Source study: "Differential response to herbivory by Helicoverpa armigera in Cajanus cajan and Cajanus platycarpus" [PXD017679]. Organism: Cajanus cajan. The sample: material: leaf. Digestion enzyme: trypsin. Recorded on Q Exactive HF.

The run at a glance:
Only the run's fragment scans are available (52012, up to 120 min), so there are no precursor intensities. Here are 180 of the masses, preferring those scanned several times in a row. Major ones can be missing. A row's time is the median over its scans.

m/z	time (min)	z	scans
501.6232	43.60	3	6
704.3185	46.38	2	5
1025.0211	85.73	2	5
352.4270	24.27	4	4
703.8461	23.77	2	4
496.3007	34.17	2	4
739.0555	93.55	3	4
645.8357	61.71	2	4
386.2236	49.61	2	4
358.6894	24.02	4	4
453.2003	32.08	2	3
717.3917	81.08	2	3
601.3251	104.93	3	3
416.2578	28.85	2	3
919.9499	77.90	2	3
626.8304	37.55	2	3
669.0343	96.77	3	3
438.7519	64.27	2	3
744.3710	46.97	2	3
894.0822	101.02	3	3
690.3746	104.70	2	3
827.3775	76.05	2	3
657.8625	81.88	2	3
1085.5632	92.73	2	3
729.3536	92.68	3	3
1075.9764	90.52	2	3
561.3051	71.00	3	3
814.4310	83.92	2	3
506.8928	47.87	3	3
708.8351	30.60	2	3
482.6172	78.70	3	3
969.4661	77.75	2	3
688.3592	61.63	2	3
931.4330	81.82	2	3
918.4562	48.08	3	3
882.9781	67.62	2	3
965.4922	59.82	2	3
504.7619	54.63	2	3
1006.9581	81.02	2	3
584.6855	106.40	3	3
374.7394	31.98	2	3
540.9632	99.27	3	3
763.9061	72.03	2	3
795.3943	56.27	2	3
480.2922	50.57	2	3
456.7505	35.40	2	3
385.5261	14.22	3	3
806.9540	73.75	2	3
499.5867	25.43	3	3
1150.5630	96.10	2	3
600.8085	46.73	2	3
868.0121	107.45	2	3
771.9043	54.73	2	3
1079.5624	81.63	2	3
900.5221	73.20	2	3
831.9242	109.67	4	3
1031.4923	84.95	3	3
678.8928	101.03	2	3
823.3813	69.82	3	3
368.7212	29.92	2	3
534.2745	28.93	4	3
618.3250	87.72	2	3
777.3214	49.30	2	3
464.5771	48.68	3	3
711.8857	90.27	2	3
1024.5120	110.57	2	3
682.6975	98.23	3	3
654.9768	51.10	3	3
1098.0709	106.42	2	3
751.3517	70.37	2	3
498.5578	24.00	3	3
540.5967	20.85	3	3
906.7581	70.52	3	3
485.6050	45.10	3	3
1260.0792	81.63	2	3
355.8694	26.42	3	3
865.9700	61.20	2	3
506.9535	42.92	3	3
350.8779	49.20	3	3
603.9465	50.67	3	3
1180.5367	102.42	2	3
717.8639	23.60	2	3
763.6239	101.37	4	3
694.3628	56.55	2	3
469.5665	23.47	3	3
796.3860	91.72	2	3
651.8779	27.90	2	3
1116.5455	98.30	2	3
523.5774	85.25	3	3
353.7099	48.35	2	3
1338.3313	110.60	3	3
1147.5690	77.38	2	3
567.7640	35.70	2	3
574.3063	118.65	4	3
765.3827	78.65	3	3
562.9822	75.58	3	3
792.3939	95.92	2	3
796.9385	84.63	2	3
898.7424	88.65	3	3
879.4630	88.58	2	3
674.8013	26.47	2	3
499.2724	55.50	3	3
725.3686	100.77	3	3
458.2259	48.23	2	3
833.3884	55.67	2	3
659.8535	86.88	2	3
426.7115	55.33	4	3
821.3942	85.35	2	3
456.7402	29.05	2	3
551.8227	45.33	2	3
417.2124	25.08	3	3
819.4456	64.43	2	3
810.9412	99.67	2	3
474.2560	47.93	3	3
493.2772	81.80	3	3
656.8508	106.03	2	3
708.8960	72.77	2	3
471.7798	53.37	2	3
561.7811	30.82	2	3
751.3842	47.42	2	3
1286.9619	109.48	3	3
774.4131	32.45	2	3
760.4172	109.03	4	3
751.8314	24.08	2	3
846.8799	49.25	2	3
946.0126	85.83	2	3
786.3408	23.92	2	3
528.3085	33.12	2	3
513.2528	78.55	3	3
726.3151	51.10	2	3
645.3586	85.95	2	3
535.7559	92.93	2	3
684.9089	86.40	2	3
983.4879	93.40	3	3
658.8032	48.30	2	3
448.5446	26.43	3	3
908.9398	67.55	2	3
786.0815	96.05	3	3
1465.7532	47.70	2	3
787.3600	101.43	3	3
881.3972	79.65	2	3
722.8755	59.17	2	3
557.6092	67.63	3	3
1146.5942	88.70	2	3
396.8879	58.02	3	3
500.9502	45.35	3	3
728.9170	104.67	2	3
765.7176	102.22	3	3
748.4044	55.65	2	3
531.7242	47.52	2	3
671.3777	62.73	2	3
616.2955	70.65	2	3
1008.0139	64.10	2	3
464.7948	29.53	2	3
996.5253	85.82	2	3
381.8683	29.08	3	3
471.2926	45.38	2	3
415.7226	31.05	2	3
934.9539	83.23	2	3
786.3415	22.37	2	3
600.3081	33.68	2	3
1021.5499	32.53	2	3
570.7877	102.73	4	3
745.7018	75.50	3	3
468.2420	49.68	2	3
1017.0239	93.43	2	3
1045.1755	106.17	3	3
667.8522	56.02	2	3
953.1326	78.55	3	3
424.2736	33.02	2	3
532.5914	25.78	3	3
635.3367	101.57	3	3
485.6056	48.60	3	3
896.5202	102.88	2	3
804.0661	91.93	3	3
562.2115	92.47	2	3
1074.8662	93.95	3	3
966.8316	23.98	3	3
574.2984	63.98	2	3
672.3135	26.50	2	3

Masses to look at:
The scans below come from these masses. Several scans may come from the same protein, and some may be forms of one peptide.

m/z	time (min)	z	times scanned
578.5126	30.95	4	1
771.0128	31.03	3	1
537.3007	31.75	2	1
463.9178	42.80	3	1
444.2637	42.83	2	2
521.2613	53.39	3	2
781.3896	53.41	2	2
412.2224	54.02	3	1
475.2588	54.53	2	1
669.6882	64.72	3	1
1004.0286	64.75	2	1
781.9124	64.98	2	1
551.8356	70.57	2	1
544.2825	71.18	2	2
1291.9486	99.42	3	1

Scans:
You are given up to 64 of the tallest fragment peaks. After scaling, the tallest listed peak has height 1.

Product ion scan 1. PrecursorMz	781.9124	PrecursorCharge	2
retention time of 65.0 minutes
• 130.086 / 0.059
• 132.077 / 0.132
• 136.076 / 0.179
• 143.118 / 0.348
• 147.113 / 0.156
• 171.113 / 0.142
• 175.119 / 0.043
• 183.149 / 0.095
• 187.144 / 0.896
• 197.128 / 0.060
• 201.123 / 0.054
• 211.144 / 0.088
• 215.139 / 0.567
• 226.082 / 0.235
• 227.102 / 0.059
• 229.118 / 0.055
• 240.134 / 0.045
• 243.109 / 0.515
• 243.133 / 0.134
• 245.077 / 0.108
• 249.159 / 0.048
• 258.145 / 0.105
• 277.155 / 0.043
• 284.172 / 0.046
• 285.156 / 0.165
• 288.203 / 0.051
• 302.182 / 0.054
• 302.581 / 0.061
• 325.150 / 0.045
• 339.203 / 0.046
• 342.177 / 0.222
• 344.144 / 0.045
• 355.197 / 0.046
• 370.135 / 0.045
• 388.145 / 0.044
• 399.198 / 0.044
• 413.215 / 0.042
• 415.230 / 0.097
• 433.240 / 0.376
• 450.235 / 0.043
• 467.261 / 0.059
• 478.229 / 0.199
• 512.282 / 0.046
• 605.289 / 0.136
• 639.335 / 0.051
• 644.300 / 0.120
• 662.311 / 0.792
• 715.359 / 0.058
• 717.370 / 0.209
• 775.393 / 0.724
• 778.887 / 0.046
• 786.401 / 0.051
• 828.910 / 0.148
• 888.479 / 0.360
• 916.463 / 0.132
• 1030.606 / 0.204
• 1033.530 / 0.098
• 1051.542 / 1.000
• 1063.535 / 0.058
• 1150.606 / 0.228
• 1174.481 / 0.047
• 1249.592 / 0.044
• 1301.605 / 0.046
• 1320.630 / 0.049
Putative IDs:
#1 GINQVYIIGGDGTQK (confidence 0.99)
Protein: ATP-dependent 6-phosphofructokinase (PFK, A0A151T2V3)
Annotated peaks:
y1-17: 130.09
imm Y: 136.08
a2: 143.12
y1: 147.11
b2: 171.11
internal NQ: 243.11
internal YI-28: 249.16
y2-17: 258.15
internal YI: 277.16
b3: 285.16
internal NQV: 342.18
b4: 413.22
y4-18: 415.23
y4: 433.24
b5: 512.28
y6: 605.29
y7-18: 644.30
y7: 662.31
y8: 775.39
y9: 888.48
y10-18: 1033.53
y10: 1051.54
y11: 1150.61

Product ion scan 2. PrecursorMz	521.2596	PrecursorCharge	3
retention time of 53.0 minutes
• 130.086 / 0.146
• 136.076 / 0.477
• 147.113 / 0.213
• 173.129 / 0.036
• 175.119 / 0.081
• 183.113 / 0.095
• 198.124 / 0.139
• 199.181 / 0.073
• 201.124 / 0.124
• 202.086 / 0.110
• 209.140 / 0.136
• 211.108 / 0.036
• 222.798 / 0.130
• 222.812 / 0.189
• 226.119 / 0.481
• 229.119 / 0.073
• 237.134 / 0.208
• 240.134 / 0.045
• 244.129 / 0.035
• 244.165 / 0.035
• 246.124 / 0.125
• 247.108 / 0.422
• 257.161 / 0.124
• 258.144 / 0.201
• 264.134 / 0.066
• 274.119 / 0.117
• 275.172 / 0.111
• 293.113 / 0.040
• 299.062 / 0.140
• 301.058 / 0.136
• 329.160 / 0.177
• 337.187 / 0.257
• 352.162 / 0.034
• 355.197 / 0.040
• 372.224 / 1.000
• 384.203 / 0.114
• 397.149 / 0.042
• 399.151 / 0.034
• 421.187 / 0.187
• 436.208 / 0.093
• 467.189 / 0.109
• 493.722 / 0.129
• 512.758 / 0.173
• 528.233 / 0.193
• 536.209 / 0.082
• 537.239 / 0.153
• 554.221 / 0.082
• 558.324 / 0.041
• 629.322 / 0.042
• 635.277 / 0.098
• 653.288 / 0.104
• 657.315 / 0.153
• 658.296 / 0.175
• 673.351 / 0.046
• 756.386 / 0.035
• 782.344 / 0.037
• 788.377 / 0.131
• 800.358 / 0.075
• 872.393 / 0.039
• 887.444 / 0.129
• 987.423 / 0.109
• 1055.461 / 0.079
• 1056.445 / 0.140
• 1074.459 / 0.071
Putative IDs:
#1 QYFVHVDDSVPQK (confidence 0.99)
Protein: ATP-dependent 6-phosphofructokinase (PFK, A0A151T2V3)
Annotated peaks:
y1-17: 130.09
imm Y: 136.08
y1: 147.11
internal PQ-28: 198.12
internal VH-28: 209.14
internal PQ: 226.12
internal VH: 237.13
y2-18: 257.16
y2-17: 258.14
a2: 264.13
b2-18: 274.12
y2: 275.17
b5-18^2: 329.16
internal HVD: 352.16
y3-17: 355.20
y3: 372.22
internal FVH: 384.20
b3-18: 421.19
b7-18^2: 436.21
internal HVDD: 467.19
b8-18^2: 493.72
y9^2: 512.76
b9-18^2: 537.24
y5: 558.32
b5-18: 657.32
b5-17: 658.30
y6: 673.35
b6-18: 756.39
y7: 788.38
b7-17: 872.39
y8: 887.44
b8-17: 987.42
b9-17: 1074.46

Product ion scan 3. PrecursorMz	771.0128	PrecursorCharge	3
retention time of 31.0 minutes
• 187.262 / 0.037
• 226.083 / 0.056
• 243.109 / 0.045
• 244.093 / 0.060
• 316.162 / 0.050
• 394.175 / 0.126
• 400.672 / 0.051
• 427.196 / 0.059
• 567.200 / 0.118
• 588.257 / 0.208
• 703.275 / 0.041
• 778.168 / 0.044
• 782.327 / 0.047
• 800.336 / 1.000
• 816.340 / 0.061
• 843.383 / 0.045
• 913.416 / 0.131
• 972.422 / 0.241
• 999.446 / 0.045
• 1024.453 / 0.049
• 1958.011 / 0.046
Putative IDs:
#1 GVNEGKEEEPSNQLPDGHC[Carbamidomethyl]SK (confidence 0.90)
Protein: ATP-dependent 6-phosphofructokinase (PFK, A0A151T2V3)
Annotated peaks:
internal NE-18: 226.08
internal NQ: 243.11
internal NE: 244.09
y3: 394.18
y7^2: 400.67
internal PSNQ: 427.20
internal PDGHC[Carbamidomethyl]: 567.20
y5: 588.26
y6: 703.28
y7-18: 782.33
y7: 800.34
b8: 843.38
y8: 913.42
b9: 972.42
y9-17: 1024.45

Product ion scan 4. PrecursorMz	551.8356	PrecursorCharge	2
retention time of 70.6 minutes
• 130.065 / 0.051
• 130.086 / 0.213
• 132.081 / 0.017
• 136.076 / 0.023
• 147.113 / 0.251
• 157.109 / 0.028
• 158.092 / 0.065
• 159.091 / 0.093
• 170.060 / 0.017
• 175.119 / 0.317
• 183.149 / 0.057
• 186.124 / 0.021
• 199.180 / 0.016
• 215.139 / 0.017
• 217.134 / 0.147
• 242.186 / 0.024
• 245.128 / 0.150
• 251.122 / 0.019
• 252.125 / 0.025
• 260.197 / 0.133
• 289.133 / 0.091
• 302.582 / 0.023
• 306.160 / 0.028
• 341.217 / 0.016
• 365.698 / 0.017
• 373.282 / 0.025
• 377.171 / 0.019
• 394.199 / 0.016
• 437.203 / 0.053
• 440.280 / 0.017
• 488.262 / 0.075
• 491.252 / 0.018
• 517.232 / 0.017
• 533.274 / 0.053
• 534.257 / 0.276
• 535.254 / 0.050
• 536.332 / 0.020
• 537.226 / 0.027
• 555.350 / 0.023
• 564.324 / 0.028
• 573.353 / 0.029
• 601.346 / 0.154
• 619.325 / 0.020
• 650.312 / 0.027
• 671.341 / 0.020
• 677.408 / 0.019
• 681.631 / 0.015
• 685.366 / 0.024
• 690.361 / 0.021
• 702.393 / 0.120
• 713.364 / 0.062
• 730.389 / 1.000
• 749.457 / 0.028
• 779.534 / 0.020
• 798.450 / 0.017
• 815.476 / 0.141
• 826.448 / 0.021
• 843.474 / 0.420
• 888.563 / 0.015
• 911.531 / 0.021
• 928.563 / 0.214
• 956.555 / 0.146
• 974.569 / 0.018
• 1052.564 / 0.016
Putative IDs:
#1 RPSFIEILK (confidence 0.99)
Protein: Serine/threonine-protein kinase HT1 (KK1_041338, A0A151R4M6)
Annotated peaks:
y1-17: 130.09
y1: 147.11
y2-18: 242.19
y2: 260.20
b6^2: 365.70
y3: 373.28
b4: 488.26
a5: 573.35
b5: 601.35
a6: 702.39
b6-17: 713.36
b6: 730.39
a7: 815.48
b7-17: 826.45
b7: 843.47
a8: 928.56
b8: 956.56

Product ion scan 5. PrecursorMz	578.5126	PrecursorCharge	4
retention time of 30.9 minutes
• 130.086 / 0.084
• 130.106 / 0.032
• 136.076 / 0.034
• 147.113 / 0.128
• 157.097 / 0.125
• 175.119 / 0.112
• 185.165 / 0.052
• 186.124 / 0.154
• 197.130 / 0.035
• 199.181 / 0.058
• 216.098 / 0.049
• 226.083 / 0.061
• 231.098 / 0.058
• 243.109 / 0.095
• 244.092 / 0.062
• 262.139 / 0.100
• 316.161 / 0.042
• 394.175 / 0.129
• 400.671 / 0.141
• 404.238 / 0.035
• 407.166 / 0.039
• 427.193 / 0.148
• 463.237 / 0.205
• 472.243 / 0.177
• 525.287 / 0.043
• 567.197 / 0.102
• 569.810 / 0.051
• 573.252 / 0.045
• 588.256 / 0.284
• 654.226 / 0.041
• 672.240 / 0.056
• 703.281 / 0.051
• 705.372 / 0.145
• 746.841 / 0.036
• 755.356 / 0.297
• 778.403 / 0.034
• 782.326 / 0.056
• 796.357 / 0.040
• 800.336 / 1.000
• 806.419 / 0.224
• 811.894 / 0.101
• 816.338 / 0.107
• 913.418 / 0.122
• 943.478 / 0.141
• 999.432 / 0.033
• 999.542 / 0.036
Same neutral mass as scan 3, in a different charge state and at about the same time. Recurring here: that scan's y3, y5, y6, y7, y7^2 and y8.
Putative IDs:
#1 GVNEGKEEEPSNQLPDGHC[Carbamidomethyl]SK (confidence 0.90)
Protein: ATP-dependent 6-phosphofructokinase (PFK, A0A151T2V3)
Annotated peaks:
y1-17: 130.09
y1: 147.11
b2: 157.10
internal GK: 186.12
internal NE-28: 216.10
internal NE-18: 226.08
internal NQ: 243.11
internal NE: 244.09
y3: 394.18
y7^2: 400.67
internal PDGH: 407.17
internal PSNQ: 427.19
internal PDGHC[Carbamidomethyl]: 567.20
y5: 588.26
internal PDGHC[Carbamidomethyl]S: 654.23
y6: 703.28
y7-18: 782.33
y7: 800.34
y8: 913.42

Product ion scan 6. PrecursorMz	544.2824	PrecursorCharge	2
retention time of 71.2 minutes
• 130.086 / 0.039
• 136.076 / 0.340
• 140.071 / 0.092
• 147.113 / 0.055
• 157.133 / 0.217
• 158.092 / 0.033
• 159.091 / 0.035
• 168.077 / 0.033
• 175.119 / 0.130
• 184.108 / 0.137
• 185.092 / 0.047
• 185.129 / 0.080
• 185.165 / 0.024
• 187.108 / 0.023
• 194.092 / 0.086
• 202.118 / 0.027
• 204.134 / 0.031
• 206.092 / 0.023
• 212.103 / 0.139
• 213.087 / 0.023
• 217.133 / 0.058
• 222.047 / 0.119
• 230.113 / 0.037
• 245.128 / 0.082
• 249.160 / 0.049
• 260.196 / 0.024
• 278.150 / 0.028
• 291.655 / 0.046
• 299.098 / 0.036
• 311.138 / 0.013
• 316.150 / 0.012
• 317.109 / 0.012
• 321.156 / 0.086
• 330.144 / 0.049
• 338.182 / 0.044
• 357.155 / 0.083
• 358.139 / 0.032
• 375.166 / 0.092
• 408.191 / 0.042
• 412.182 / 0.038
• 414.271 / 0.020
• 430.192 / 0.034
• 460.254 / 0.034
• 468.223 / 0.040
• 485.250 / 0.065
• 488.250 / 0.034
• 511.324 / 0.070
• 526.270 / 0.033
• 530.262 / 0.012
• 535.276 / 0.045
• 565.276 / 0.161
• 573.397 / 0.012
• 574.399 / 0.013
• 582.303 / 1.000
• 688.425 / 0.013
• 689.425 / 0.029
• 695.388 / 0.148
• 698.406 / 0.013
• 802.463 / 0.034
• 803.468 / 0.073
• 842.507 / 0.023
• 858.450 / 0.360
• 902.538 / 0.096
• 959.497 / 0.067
Putative IDs:
#1 QTYIPFYR (confidence 0.99)
Protein: ATP-dependent 6-phosphofructokinase (PFK, A0A151T2V3)
Annotated peaks:
imm Y: 136.08
y1-17: 158.09
y1: 175.12
a2: 202.12
b2-18: 212.10
b2-17: 213.09
internal PF-28: 217.13
b2: 230.11
internal PF: 245.13
y4^2: 291.66
internal FY: 311.14
y2-17: 321.16
y2: 338.18
b3-18: 375.17
internal PFY: 408.19
y3-17: 468.22
y3: 485.25
b4-18: 488.25
p-18^2: 535.28
y4-17: 565.28
y4: 582.30
y5: 695.39
y6: 858.45
y7: 959.50

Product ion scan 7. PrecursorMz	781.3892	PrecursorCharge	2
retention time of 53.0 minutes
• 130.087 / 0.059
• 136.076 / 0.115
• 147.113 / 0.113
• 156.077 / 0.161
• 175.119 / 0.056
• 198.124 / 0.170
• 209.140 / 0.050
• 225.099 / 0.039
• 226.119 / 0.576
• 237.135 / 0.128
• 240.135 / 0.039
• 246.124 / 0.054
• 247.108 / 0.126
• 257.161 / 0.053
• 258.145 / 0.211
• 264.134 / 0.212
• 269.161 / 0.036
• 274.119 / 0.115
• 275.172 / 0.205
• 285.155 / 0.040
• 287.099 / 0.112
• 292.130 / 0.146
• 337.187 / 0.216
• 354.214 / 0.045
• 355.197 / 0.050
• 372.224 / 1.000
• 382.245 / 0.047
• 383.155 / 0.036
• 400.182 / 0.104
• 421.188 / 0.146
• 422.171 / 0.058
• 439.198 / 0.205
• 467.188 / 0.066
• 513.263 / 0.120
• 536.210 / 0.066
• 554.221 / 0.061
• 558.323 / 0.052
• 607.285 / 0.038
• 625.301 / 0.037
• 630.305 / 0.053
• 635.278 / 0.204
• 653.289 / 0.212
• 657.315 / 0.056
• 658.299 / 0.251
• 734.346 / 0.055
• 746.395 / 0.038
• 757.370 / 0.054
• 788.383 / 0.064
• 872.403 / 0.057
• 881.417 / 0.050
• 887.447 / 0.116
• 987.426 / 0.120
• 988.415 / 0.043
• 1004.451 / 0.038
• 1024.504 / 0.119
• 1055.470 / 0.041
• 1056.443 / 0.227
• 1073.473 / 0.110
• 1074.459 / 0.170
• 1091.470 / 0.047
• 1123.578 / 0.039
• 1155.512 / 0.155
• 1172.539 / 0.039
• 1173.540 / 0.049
Same neutral mass as scan 2, in a different charge state and at about the same time. Recurring here: that scan's y1, y2, y3, y5, y7 and y8.
Putative IDs:
#1 QYFVHVDDSVPQK (confidence 0.99)
Protein: ATP-dependent 6-phosphofructokinase (PFK, A0A151T2V3)
Annotated peaks:
y1-17: 130.09
imm Y: 136.08
y1: 147.11
internal PQ-28: 198.12
internal VH-28: 209.14
internal PQ: 226.12
internal VH: 237.14
y2-18: 257.16
y2-17: 258.15
a2: 264.13
b2-18: 274.12
y2: 275.17
b2: 292.13
y3-18: 354.21
y3-17: 355.20
y3: 372.22
b3-18: 421.19
b3-17: 422.17
b3: 439.20
internal HVDD: 467.19
y5: 558.32
b5-18: 657.32
b5-17: 658.30
b6-17: 757.37
y7: 788.38
b7-17: 872.40
y8: 887.45
b8-17: 987.43
b8: 1004.45
y9: 1024.50
b9-18: 1073.47
b9-17: 1074.46
b9: 1091.47
y10: 1123.58
b10-18: 1172.54
b10-18 iso1: 1173.54

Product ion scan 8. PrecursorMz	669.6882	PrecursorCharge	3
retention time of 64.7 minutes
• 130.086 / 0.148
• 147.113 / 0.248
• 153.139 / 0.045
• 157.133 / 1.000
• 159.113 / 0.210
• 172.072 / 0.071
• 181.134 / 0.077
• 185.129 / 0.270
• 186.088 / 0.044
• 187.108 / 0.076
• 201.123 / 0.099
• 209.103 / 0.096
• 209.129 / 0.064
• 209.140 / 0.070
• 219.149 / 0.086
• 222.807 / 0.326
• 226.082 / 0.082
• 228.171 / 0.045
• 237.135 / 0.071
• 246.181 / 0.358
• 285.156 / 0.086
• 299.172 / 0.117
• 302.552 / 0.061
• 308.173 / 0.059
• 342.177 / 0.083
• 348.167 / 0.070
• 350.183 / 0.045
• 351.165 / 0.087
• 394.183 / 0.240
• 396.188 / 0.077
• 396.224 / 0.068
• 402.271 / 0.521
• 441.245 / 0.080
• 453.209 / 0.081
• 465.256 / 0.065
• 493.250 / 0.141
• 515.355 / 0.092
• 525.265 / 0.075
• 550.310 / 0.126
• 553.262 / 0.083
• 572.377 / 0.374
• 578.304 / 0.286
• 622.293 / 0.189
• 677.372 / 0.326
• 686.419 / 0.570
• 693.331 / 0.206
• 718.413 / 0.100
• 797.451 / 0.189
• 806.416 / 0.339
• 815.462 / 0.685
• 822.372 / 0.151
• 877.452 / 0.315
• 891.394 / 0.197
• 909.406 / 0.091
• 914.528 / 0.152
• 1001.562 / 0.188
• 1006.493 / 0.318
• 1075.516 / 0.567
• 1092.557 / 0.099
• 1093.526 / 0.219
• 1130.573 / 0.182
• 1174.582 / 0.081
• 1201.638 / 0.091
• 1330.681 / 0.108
Putative IDs:
#1 AINAAHVEAESVENGIGVVK (confidence 0.99)
Protein: ATP-dependent 6-phosphofructokinase (PFK, A0A151T2V3)
Annotated peaks:
y1-17: 130.09
y1: 147.11
a2: 157.13
internal SV-28: 159.11
internal NG: 172.07
b2: 185.13
internal NA: 186.09
internal SV: 187.11
internal AH: 209.10
internal HV-28: 209.14
y2-18: 228.17
internal HV: 237.14
y2: 246.18
internal NGI: 285.16
b3: 299.17
internal AHV: 308.17
internal NGIG: 342.18
internal NAAH: 394.18
y4: 402.27
b5: 441.25
y5: 515.36
a6: 550.31
y6: 572.38
b6: 578.30
b7: 677.37
y7: 686.42
y8-18: 797.45
b8: 806.42
y8: 815.46
b9: 877.45
y9: 914.53
y10: 1001.56
b10: 1006.49
b11-18: 1075.52
b11: 1093.53
b12-18: 1174.58
y12: 1201.64
y13: 1330.68

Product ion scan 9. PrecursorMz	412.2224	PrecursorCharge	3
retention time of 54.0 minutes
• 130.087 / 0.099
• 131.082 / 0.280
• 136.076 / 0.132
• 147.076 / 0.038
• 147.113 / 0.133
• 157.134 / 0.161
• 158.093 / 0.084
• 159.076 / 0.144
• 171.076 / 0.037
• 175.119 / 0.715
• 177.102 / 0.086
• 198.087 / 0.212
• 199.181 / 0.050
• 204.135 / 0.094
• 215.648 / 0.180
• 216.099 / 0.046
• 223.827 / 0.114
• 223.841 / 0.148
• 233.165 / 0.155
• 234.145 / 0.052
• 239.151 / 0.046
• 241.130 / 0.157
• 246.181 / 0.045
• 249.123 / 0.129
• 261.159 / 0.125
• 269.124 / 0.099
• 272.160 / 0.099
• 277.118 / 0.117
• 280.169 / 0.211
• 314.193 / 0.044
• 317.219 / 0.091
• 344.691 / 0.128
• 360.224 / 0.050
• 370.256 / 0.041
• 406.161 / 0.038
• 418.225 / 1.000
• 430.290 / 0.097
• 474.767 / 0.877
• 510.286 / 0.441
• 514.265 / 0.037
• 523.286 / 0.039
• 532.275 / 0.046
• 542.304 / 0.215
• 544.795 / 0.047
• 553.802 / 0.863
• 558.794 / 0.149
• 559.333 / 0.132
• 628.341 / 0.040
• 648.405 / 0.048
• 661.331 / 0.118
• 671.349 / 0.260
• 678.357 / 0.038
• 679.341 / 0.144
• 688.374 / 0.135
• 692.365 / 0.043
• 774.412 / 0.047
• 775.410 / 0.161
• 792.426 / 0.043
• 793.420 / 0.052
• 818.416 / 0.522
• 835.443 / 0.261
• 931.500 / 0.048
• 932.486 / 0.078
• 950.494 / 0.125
Putative IDs:
#1 GASAIFEEVRR (confidence 0.99)
Protein: ATP-dependent 6-phosphofructokinase (PFK, A0A151T2V3)
Annotated peaks:
internal AS-28: 131.08
y1-17: 158.09
internal AS: 159.08
y1: 175.12
b3-18: 198.09
y3^2: 215.65
b3: 216.10
internal IF-28: 233.17
internal FE-28: 249.12
internal IF: 261.16
b4-18: 269.12
internal SAI: 272.16
internal FE: 277.12
y4^2: 280.17
y2-17: 314.19
y5^2: 344.69
internal FEE: 406.16
y6^2: 418.23
y3: 430.29
y7^2: 474.77
y8^2: 510.29
internal EEVR: 514.27
y4-17: 542.30
y9-18^2: 544.80
y9^2: 553.80
y4: 559.33
y5-17: 671.35
y5: 688.37
y6-17: 818.42
y6: 835.44
y7-17: 931.50

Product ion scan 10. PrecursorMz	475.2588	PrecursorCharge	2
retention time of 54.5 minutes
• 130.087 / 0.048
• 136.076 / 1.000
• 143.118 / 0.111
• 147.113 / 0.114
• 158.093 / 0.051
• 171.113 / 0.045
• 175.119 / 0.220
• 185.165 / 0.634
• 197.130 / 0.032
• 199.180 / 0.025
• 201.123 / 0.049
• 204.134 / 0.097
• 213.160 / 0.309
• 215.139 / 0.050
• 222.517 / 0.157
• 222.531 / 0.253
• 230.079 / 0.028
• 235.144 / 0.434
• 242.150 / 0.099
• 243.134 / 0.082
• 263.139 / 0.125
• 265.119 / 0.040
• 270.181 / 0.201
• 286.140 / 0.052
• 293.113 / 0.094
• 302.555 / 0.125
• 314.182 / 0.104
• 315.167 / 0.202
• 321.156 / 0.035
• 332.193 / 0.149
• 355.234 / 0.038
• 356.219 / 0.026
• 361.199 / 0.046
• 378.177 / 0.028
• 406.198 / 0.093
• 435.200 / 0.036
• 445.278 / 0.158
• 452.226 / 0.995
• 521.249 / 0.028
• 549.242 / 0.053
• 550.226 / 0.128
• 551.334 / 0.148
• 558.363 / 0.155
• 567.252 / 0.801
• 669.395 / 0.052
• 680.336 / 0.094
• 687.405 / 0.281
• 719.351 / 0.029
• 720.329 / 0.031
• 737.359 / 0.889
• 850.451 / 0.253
Putative IDs:
#1 VLGIDGGYR (confidence 0.99)
Protein: ATP-dependent 6-phosphofructokinase (PFK, A0A151T2V3) (or a close relative)
Annotated peaks:
imm Y: 136.08
internal LG-28: 143.12
y1-17: 158.09
internal LG: 171.11
y1: 175.12
a2: 185.17
b2: 213.16
internal DGG: 230.08
b3: 270.18
internal GID: 286.14
y2-17: 321.16
y3-17: 378.18
y4-17: 435.20
y4: 452.23
y5-18: 549.24
y5-17: 550.23
y5: 567.25
y6: 680.34
y7-18: 719.35
y7-17: 720.33
y7: 737.36

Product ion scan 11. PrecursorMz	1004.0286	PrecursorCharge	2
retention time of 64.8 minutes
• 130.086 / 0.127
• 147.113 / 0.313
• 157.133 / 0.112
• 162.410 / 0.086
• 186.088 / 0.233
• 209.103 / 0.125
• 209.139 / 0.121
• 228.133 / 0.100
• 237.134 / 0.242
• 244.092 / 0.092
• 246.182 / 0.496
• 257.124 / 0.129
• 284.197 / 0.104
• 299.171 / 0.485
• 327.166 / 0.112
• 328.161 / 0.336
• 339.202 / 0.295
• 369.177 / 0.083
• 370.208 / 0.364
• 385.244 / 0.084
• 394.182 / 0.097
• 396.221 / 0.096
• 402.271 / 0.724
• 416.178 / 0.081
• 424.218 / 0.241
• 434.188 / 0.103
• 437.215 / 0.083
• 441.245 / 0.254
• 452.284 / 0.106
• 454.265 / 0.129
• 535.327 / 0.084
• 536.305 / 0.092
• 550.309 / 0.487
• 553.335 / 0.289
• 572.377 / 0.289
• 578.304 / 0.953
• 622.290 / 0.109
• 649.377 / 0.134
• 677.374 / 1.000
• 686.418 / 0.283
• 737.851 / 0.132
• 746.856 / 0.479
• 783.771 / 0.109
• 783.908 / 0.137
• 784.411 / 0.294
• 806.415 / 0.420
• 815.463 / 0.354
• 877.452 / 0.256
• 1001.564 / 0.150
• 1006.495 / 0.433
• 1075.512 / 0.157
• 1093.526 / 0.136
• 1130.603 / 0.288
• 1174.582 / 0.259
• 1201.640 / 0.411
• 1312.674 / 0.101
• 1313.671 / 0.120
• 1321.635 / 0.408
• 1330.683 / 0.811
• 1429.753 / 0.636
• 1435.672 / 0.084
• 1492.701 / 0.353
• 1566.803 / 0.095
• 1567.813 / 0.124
Same neutral mass as scan 8, at another charge and at about the same time. The peaks in common include scan 8's y2, y4, y6, y7, y8, y10, y12 and y13.
Putative IDs:
#1 AINAAHVEAESVENGIGVVK (confidence 0.99)
Protein: ATP-dependent 6-phosphofructokinase (PFK, A0A151T2V3)
Annotated peaks:
y1-17: 130.09
y1: 147.11
a2: 157.13
internal NA: 186.09
internal AH: 209.10
internal HV-28: 209.14
internal IN: 228.13
internal HV: 237.13
internal EN: 244.09
y2: 246.18
internal NAA: 257.12
b3: 299.17
b4: 370.21
y4-17: 385.24
internal NAAH: 394.18
y4: 402.27
b5-17: 424.22
internal AHVE: 437.22
b5: 441.25
a6: 550.31
y6: 572.38
b6: 578.30
a7: 649.38
b7: 677.37
y7: 686.42
b15-18^2: 737.85
b15^2: 746.86
y15^2: 783.91
b8: 806.42
y8: 815.46
b9: 877.45
y10: 1001.56
b10: 1006.50
b11-18: 1075.51
b11: 1093.53
y11: 1130.60
b12-18: 1174.58
y12: 1201.64
y13-18: 1312.67
y13-18 iso1: 1313.67
b13: 1321.64
y13: 1330.68
y14: 1429.75
b14: 1435.67
b15: 1492.70
y15: 1566.80
y15 iso1: 1567.81

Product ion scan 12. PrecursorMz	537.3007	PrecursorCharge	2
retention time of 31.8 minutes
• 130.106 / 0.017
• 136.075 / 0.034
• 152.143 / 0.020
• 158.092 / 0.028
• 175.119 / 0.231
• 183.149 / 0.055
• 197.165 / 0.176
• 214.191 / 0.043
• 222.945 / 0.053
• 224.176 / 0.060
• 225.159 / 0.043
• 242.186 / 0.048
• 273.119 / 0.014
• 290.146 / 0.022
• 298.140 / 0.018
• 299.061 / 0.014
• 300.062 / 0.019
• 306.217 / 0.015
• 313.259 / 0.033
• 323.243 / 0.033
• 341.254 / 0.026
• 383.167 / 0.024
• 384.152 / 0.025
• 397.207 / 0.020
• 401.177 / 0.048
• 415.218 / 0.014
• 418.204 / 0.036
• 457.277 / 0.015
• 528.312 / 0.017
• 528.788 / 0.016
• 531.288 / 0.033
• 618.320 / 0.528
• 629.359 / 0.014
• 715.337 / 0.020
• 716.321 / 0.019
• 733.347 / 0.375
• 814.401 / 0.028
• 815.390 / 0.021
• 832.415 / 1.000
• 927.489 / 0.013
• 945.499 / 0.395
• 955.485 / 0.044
Putative IDs:
#1 KIVDSIQDR (confidence 0.99)
Protein: ATP-dependent 6-phosphofructokinase (PFK, A0A151T2V3)
Annotated peaks:
y1-17: 158.09
y1: 175.12
a2: 214.19
b2-18: 224.18
b2-17: 225.16
b2: 242.19
y2-17: 273.12
y2: 290.15
a3: 313.26
b3-18: 323.24
b3: 341.25
y3-17: 401.18
internal IVDS: 415.22
y3: 418.20
p-17^2: 528.79
y4: 531.29
y5: 618.32
y6-18: 715.34
y6-17: 716.32
y6: 733.35
y7-18: 814.40
y7-17: 815.39
y7: 832.42
y8-18: 927.49
y8: 945.50

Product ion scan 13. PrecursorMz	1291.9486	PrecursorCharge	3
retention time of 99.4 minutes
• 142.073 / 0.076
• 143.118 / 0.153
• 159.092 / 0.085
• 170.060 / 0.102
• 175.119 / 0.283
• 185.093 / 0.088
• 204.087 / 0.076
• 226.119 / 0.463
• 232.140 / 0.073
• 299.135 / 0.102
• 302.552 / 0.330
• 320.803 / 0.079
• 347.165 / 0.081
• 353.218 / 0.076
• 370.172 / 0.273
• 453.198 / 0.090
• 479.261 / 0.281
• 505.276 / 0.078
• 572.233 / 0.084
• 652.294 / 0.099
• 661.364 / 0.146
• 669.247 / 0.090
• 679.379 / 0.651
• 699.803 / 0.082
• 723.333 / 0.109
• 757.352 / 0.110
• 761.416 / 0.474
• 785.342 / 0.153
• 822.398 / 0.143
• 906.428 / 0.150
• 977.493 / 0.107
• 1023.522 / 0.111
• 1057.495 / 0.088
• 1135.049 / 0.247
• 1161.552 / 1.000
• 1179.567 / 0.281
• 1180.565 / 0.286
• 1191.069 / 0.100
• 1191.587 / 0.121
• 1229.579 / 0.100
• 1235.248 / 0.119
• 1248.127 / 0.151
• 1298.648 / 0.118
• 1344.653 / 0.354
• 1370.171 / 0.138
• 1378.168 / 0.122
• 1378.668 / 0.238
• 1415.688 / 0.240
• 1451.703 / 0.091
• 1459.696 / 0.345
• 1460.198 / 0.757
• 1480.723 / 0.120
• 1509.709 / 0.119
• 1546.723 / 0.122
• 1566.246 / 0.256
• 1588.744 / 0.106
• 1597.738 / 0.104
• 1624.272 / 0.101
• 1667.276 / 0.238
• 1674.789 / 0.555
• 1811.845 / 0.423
Putative IDs:
#1 AVPSNASDNVYC[Carbamidomethyl]TLLAQSAVHGAMAGYTGYTSGLVNGR selected as M+1 (confidence 0.80)
Protein: ATP-dependent 6-phosphofructokinase (PFK, A0A151T2V3), if the peptide is right
Annotated peaks:
a2: 143.12
y1: 175.12
y2: 232.14
internal PSN: 299.14
internal PSNA: 370.17
internal PSNASD: 572.23
y18^2: 906.43
y10: 1023.52
b24^2: 1229.58
y13: 1344.65
y27^2: 1378.17
y27^2 iso1: 1378.67
y14: 1415.69
y28^2: 1459.70
y28^2 iso1: 1460.20
y15: 1546.72
y30^2: 1566.25
b15-17: 1588.74
y32^2: 1667.28
y17: 1674.79
y18: 1811.85

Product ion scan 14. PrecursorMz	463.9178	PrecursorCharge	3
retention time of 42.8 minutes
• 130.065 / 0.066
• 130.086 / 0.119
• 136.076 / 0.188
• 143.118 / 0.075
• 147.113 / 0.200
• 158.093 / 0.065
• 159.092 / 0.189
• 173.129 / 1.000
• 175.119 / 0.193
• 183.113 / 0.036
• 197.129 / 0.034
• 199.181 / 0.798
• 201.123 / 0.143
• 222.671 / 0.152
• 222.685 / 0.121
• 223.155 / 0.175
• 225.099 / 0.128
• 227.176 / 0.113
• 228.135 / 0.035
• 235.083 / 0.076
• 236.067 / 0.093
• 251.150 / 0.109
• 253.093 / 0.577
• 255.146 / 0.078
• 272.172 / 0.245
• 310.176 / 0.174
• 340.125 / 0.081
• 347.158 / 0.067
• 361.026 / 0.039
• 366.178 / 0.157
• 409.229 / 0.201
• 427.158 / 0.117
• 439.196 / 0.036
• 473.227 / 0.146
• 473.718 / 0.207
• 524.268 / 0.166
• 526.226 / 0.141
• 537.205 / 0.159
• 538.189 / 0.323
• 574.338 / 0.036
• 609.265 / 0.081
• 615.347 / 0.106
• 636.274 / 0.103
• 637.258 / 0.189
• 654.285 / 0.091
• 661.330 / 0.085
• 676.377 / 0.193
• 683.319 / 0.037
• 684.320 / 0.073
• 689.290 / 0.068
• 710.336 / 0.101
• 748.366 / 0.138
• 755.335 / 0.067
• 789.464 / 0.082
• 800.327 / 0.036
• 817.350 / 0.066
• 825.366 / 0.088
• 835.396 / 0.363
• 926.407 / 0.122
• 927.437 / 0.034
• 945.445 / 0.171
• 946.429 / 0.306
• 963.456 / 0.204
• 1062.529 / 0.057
Putative IDs:
#1 LITVQSSHDVYK (confidence 0.99)
Protein: Serine/threonine-protein kinase HT1 (KK1_041338, A0A151R4M6)
Annotated peaks:
y1-17: 130.09
imm Y: 136.08
y1: 147.11
a2: 199.18
b2: 227.18
y2: 310.18
internal SHD: 340.13
internal SSHD: 427.16
internal SHDV: 439.20
y8-18^2: 473.23
y8-17^2: 473.72
y4: 524.27
y5: 661.33
y6: 748.37
y7: 835.40
y8-18: 945.45
y8-17: 946.43
y8: 963.46
y9: 1062.53

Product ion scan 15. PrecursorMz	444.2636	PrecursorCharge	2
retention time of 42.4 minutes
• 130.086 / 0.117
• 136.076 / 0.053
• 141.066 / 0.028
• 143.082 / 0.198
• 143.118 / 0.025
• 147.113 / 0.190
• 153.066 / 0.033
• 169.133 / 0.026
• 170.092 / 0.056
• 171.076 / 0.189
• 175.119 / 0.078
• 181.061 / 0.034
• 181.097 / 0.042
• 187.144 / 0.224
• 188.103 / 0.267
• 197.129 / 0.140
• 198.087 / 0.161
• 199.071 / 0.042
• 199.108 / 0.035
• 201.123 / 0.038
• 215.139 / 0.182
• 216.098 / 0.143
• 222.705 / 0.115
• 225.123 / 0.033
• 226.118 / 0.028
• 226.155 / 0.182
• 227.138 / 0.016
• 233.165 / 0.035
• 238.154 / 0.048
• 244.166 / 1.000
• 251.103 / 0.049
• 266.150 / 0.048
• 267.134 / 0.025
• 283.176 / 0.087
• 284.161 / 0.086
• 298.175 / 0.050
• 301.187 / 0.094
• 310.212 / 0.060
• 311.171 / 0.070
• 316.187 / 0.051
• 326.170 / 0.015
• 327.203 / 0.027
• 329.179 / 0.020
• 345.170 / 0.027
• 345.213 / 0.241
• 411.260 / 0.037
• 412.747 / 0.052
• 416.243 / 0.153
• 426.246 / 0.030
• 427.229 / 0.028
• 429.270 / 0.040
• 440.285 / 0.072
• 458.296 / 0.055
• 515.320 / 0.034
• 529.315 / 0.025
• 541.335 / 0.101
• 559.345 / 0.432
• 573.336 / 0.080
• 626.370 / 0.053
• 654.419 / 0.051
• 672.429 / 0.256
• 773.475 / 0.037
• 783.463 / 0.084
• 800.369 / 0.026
Putative IDs:
#1 NTITLTPK (confidence 0.99)
Protein: ATP-dependent 6-phosphofructokinase (PFK, A0A151T2V3)
Annotated peaks:
y1-17: 130.09
y1: 147.11
internal TP-18: 181.10
internal TI-28: 187.14
a2: 188.10
internal TI-18: 197.13
b2-18: 198.09
b2-17: 199.07
internal TP: 199.11
internal TI: 215.14
b2: 216.10
y2-18: 226.16
y2-17: 227.14
y2: 244.17
internal TIT-18: 298.18
a3: 301.19
b3-18: 311.17
internal TIT: 316.19
y3-18: 327.20
b3: 329.18
y3: 345.21
internal TITL: 429.27
y4-18: 440.29
y4: 458.30
y5-18: 541.34
y5: 559.35
y6-18: 654.42
y6: 672.43
y7: 773.48

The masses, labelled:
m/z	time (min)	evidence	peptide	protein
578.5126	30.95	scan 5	GVNEGKEEEPSNQLPDGHC[Carbamidomethyl]SK	PFK
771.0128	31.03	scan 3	GVNEGKEEEPSNQLPDGHC[Carbamidomethyl]SK	PFK
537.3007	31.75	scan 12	KIVDSIQDR	PFK
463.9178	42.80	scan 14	LITVQSSHDVYK	Serine/threonine-protein kinase HT1 (A0A151R4M6)
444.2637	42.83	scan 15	NTITLTPK	PFK
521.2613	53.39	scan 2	QYFVHVDDSVPQK	PFK
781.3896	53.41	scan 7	QYFVHVDDSVPQK	PFK
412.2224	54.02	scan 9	GASAIFEEVRR	PFK
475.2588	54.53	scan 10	VLGIDGGYR	PFK (or a close relative)
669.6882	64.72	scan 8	AINAAHVEAESVENGIGVVK	PFK
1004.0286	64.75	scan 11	AINAAHVEAESVENGIGVVK	PFK
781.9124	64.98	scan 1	GINQVYIIGGDGTQK	PFK
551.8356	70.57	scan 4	RPSFIEILK	Serine/threonine-protein kinase HT1 (A0A151R4M6)
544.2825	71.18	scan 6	QTYIPFYR	PFK
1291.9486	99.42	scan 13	AVPSNASDNVYC[Carbamidomethyl]TLLAQSAVHGAMAGYTGYTSGLVNGR selected as M+1 (uncertain)	PFK, if the peptide is right

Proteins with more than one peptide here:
- Scans 1, 2, 3, 5, 6, 7, 8, 9, 10, 11, 12 and 15: 9 peptides of ATP-dependent 6-phosphofructokinase (PFK, A0A151T2V3). These scans cover residues 93-105, 168-176, 182-189, 213-247, 284-303, 460-467 and 499-519 of its 529 residues. 1 of the peptides could also come from a close relative. Scan 13 may belong here too.
- Scans 4 and 14: 2 peptides of Serine/threonine-protein kinase HT1 (KK1_041338, A0A151R4M6). These scans cover residues 78-89 and 177-185 of its 205 residues.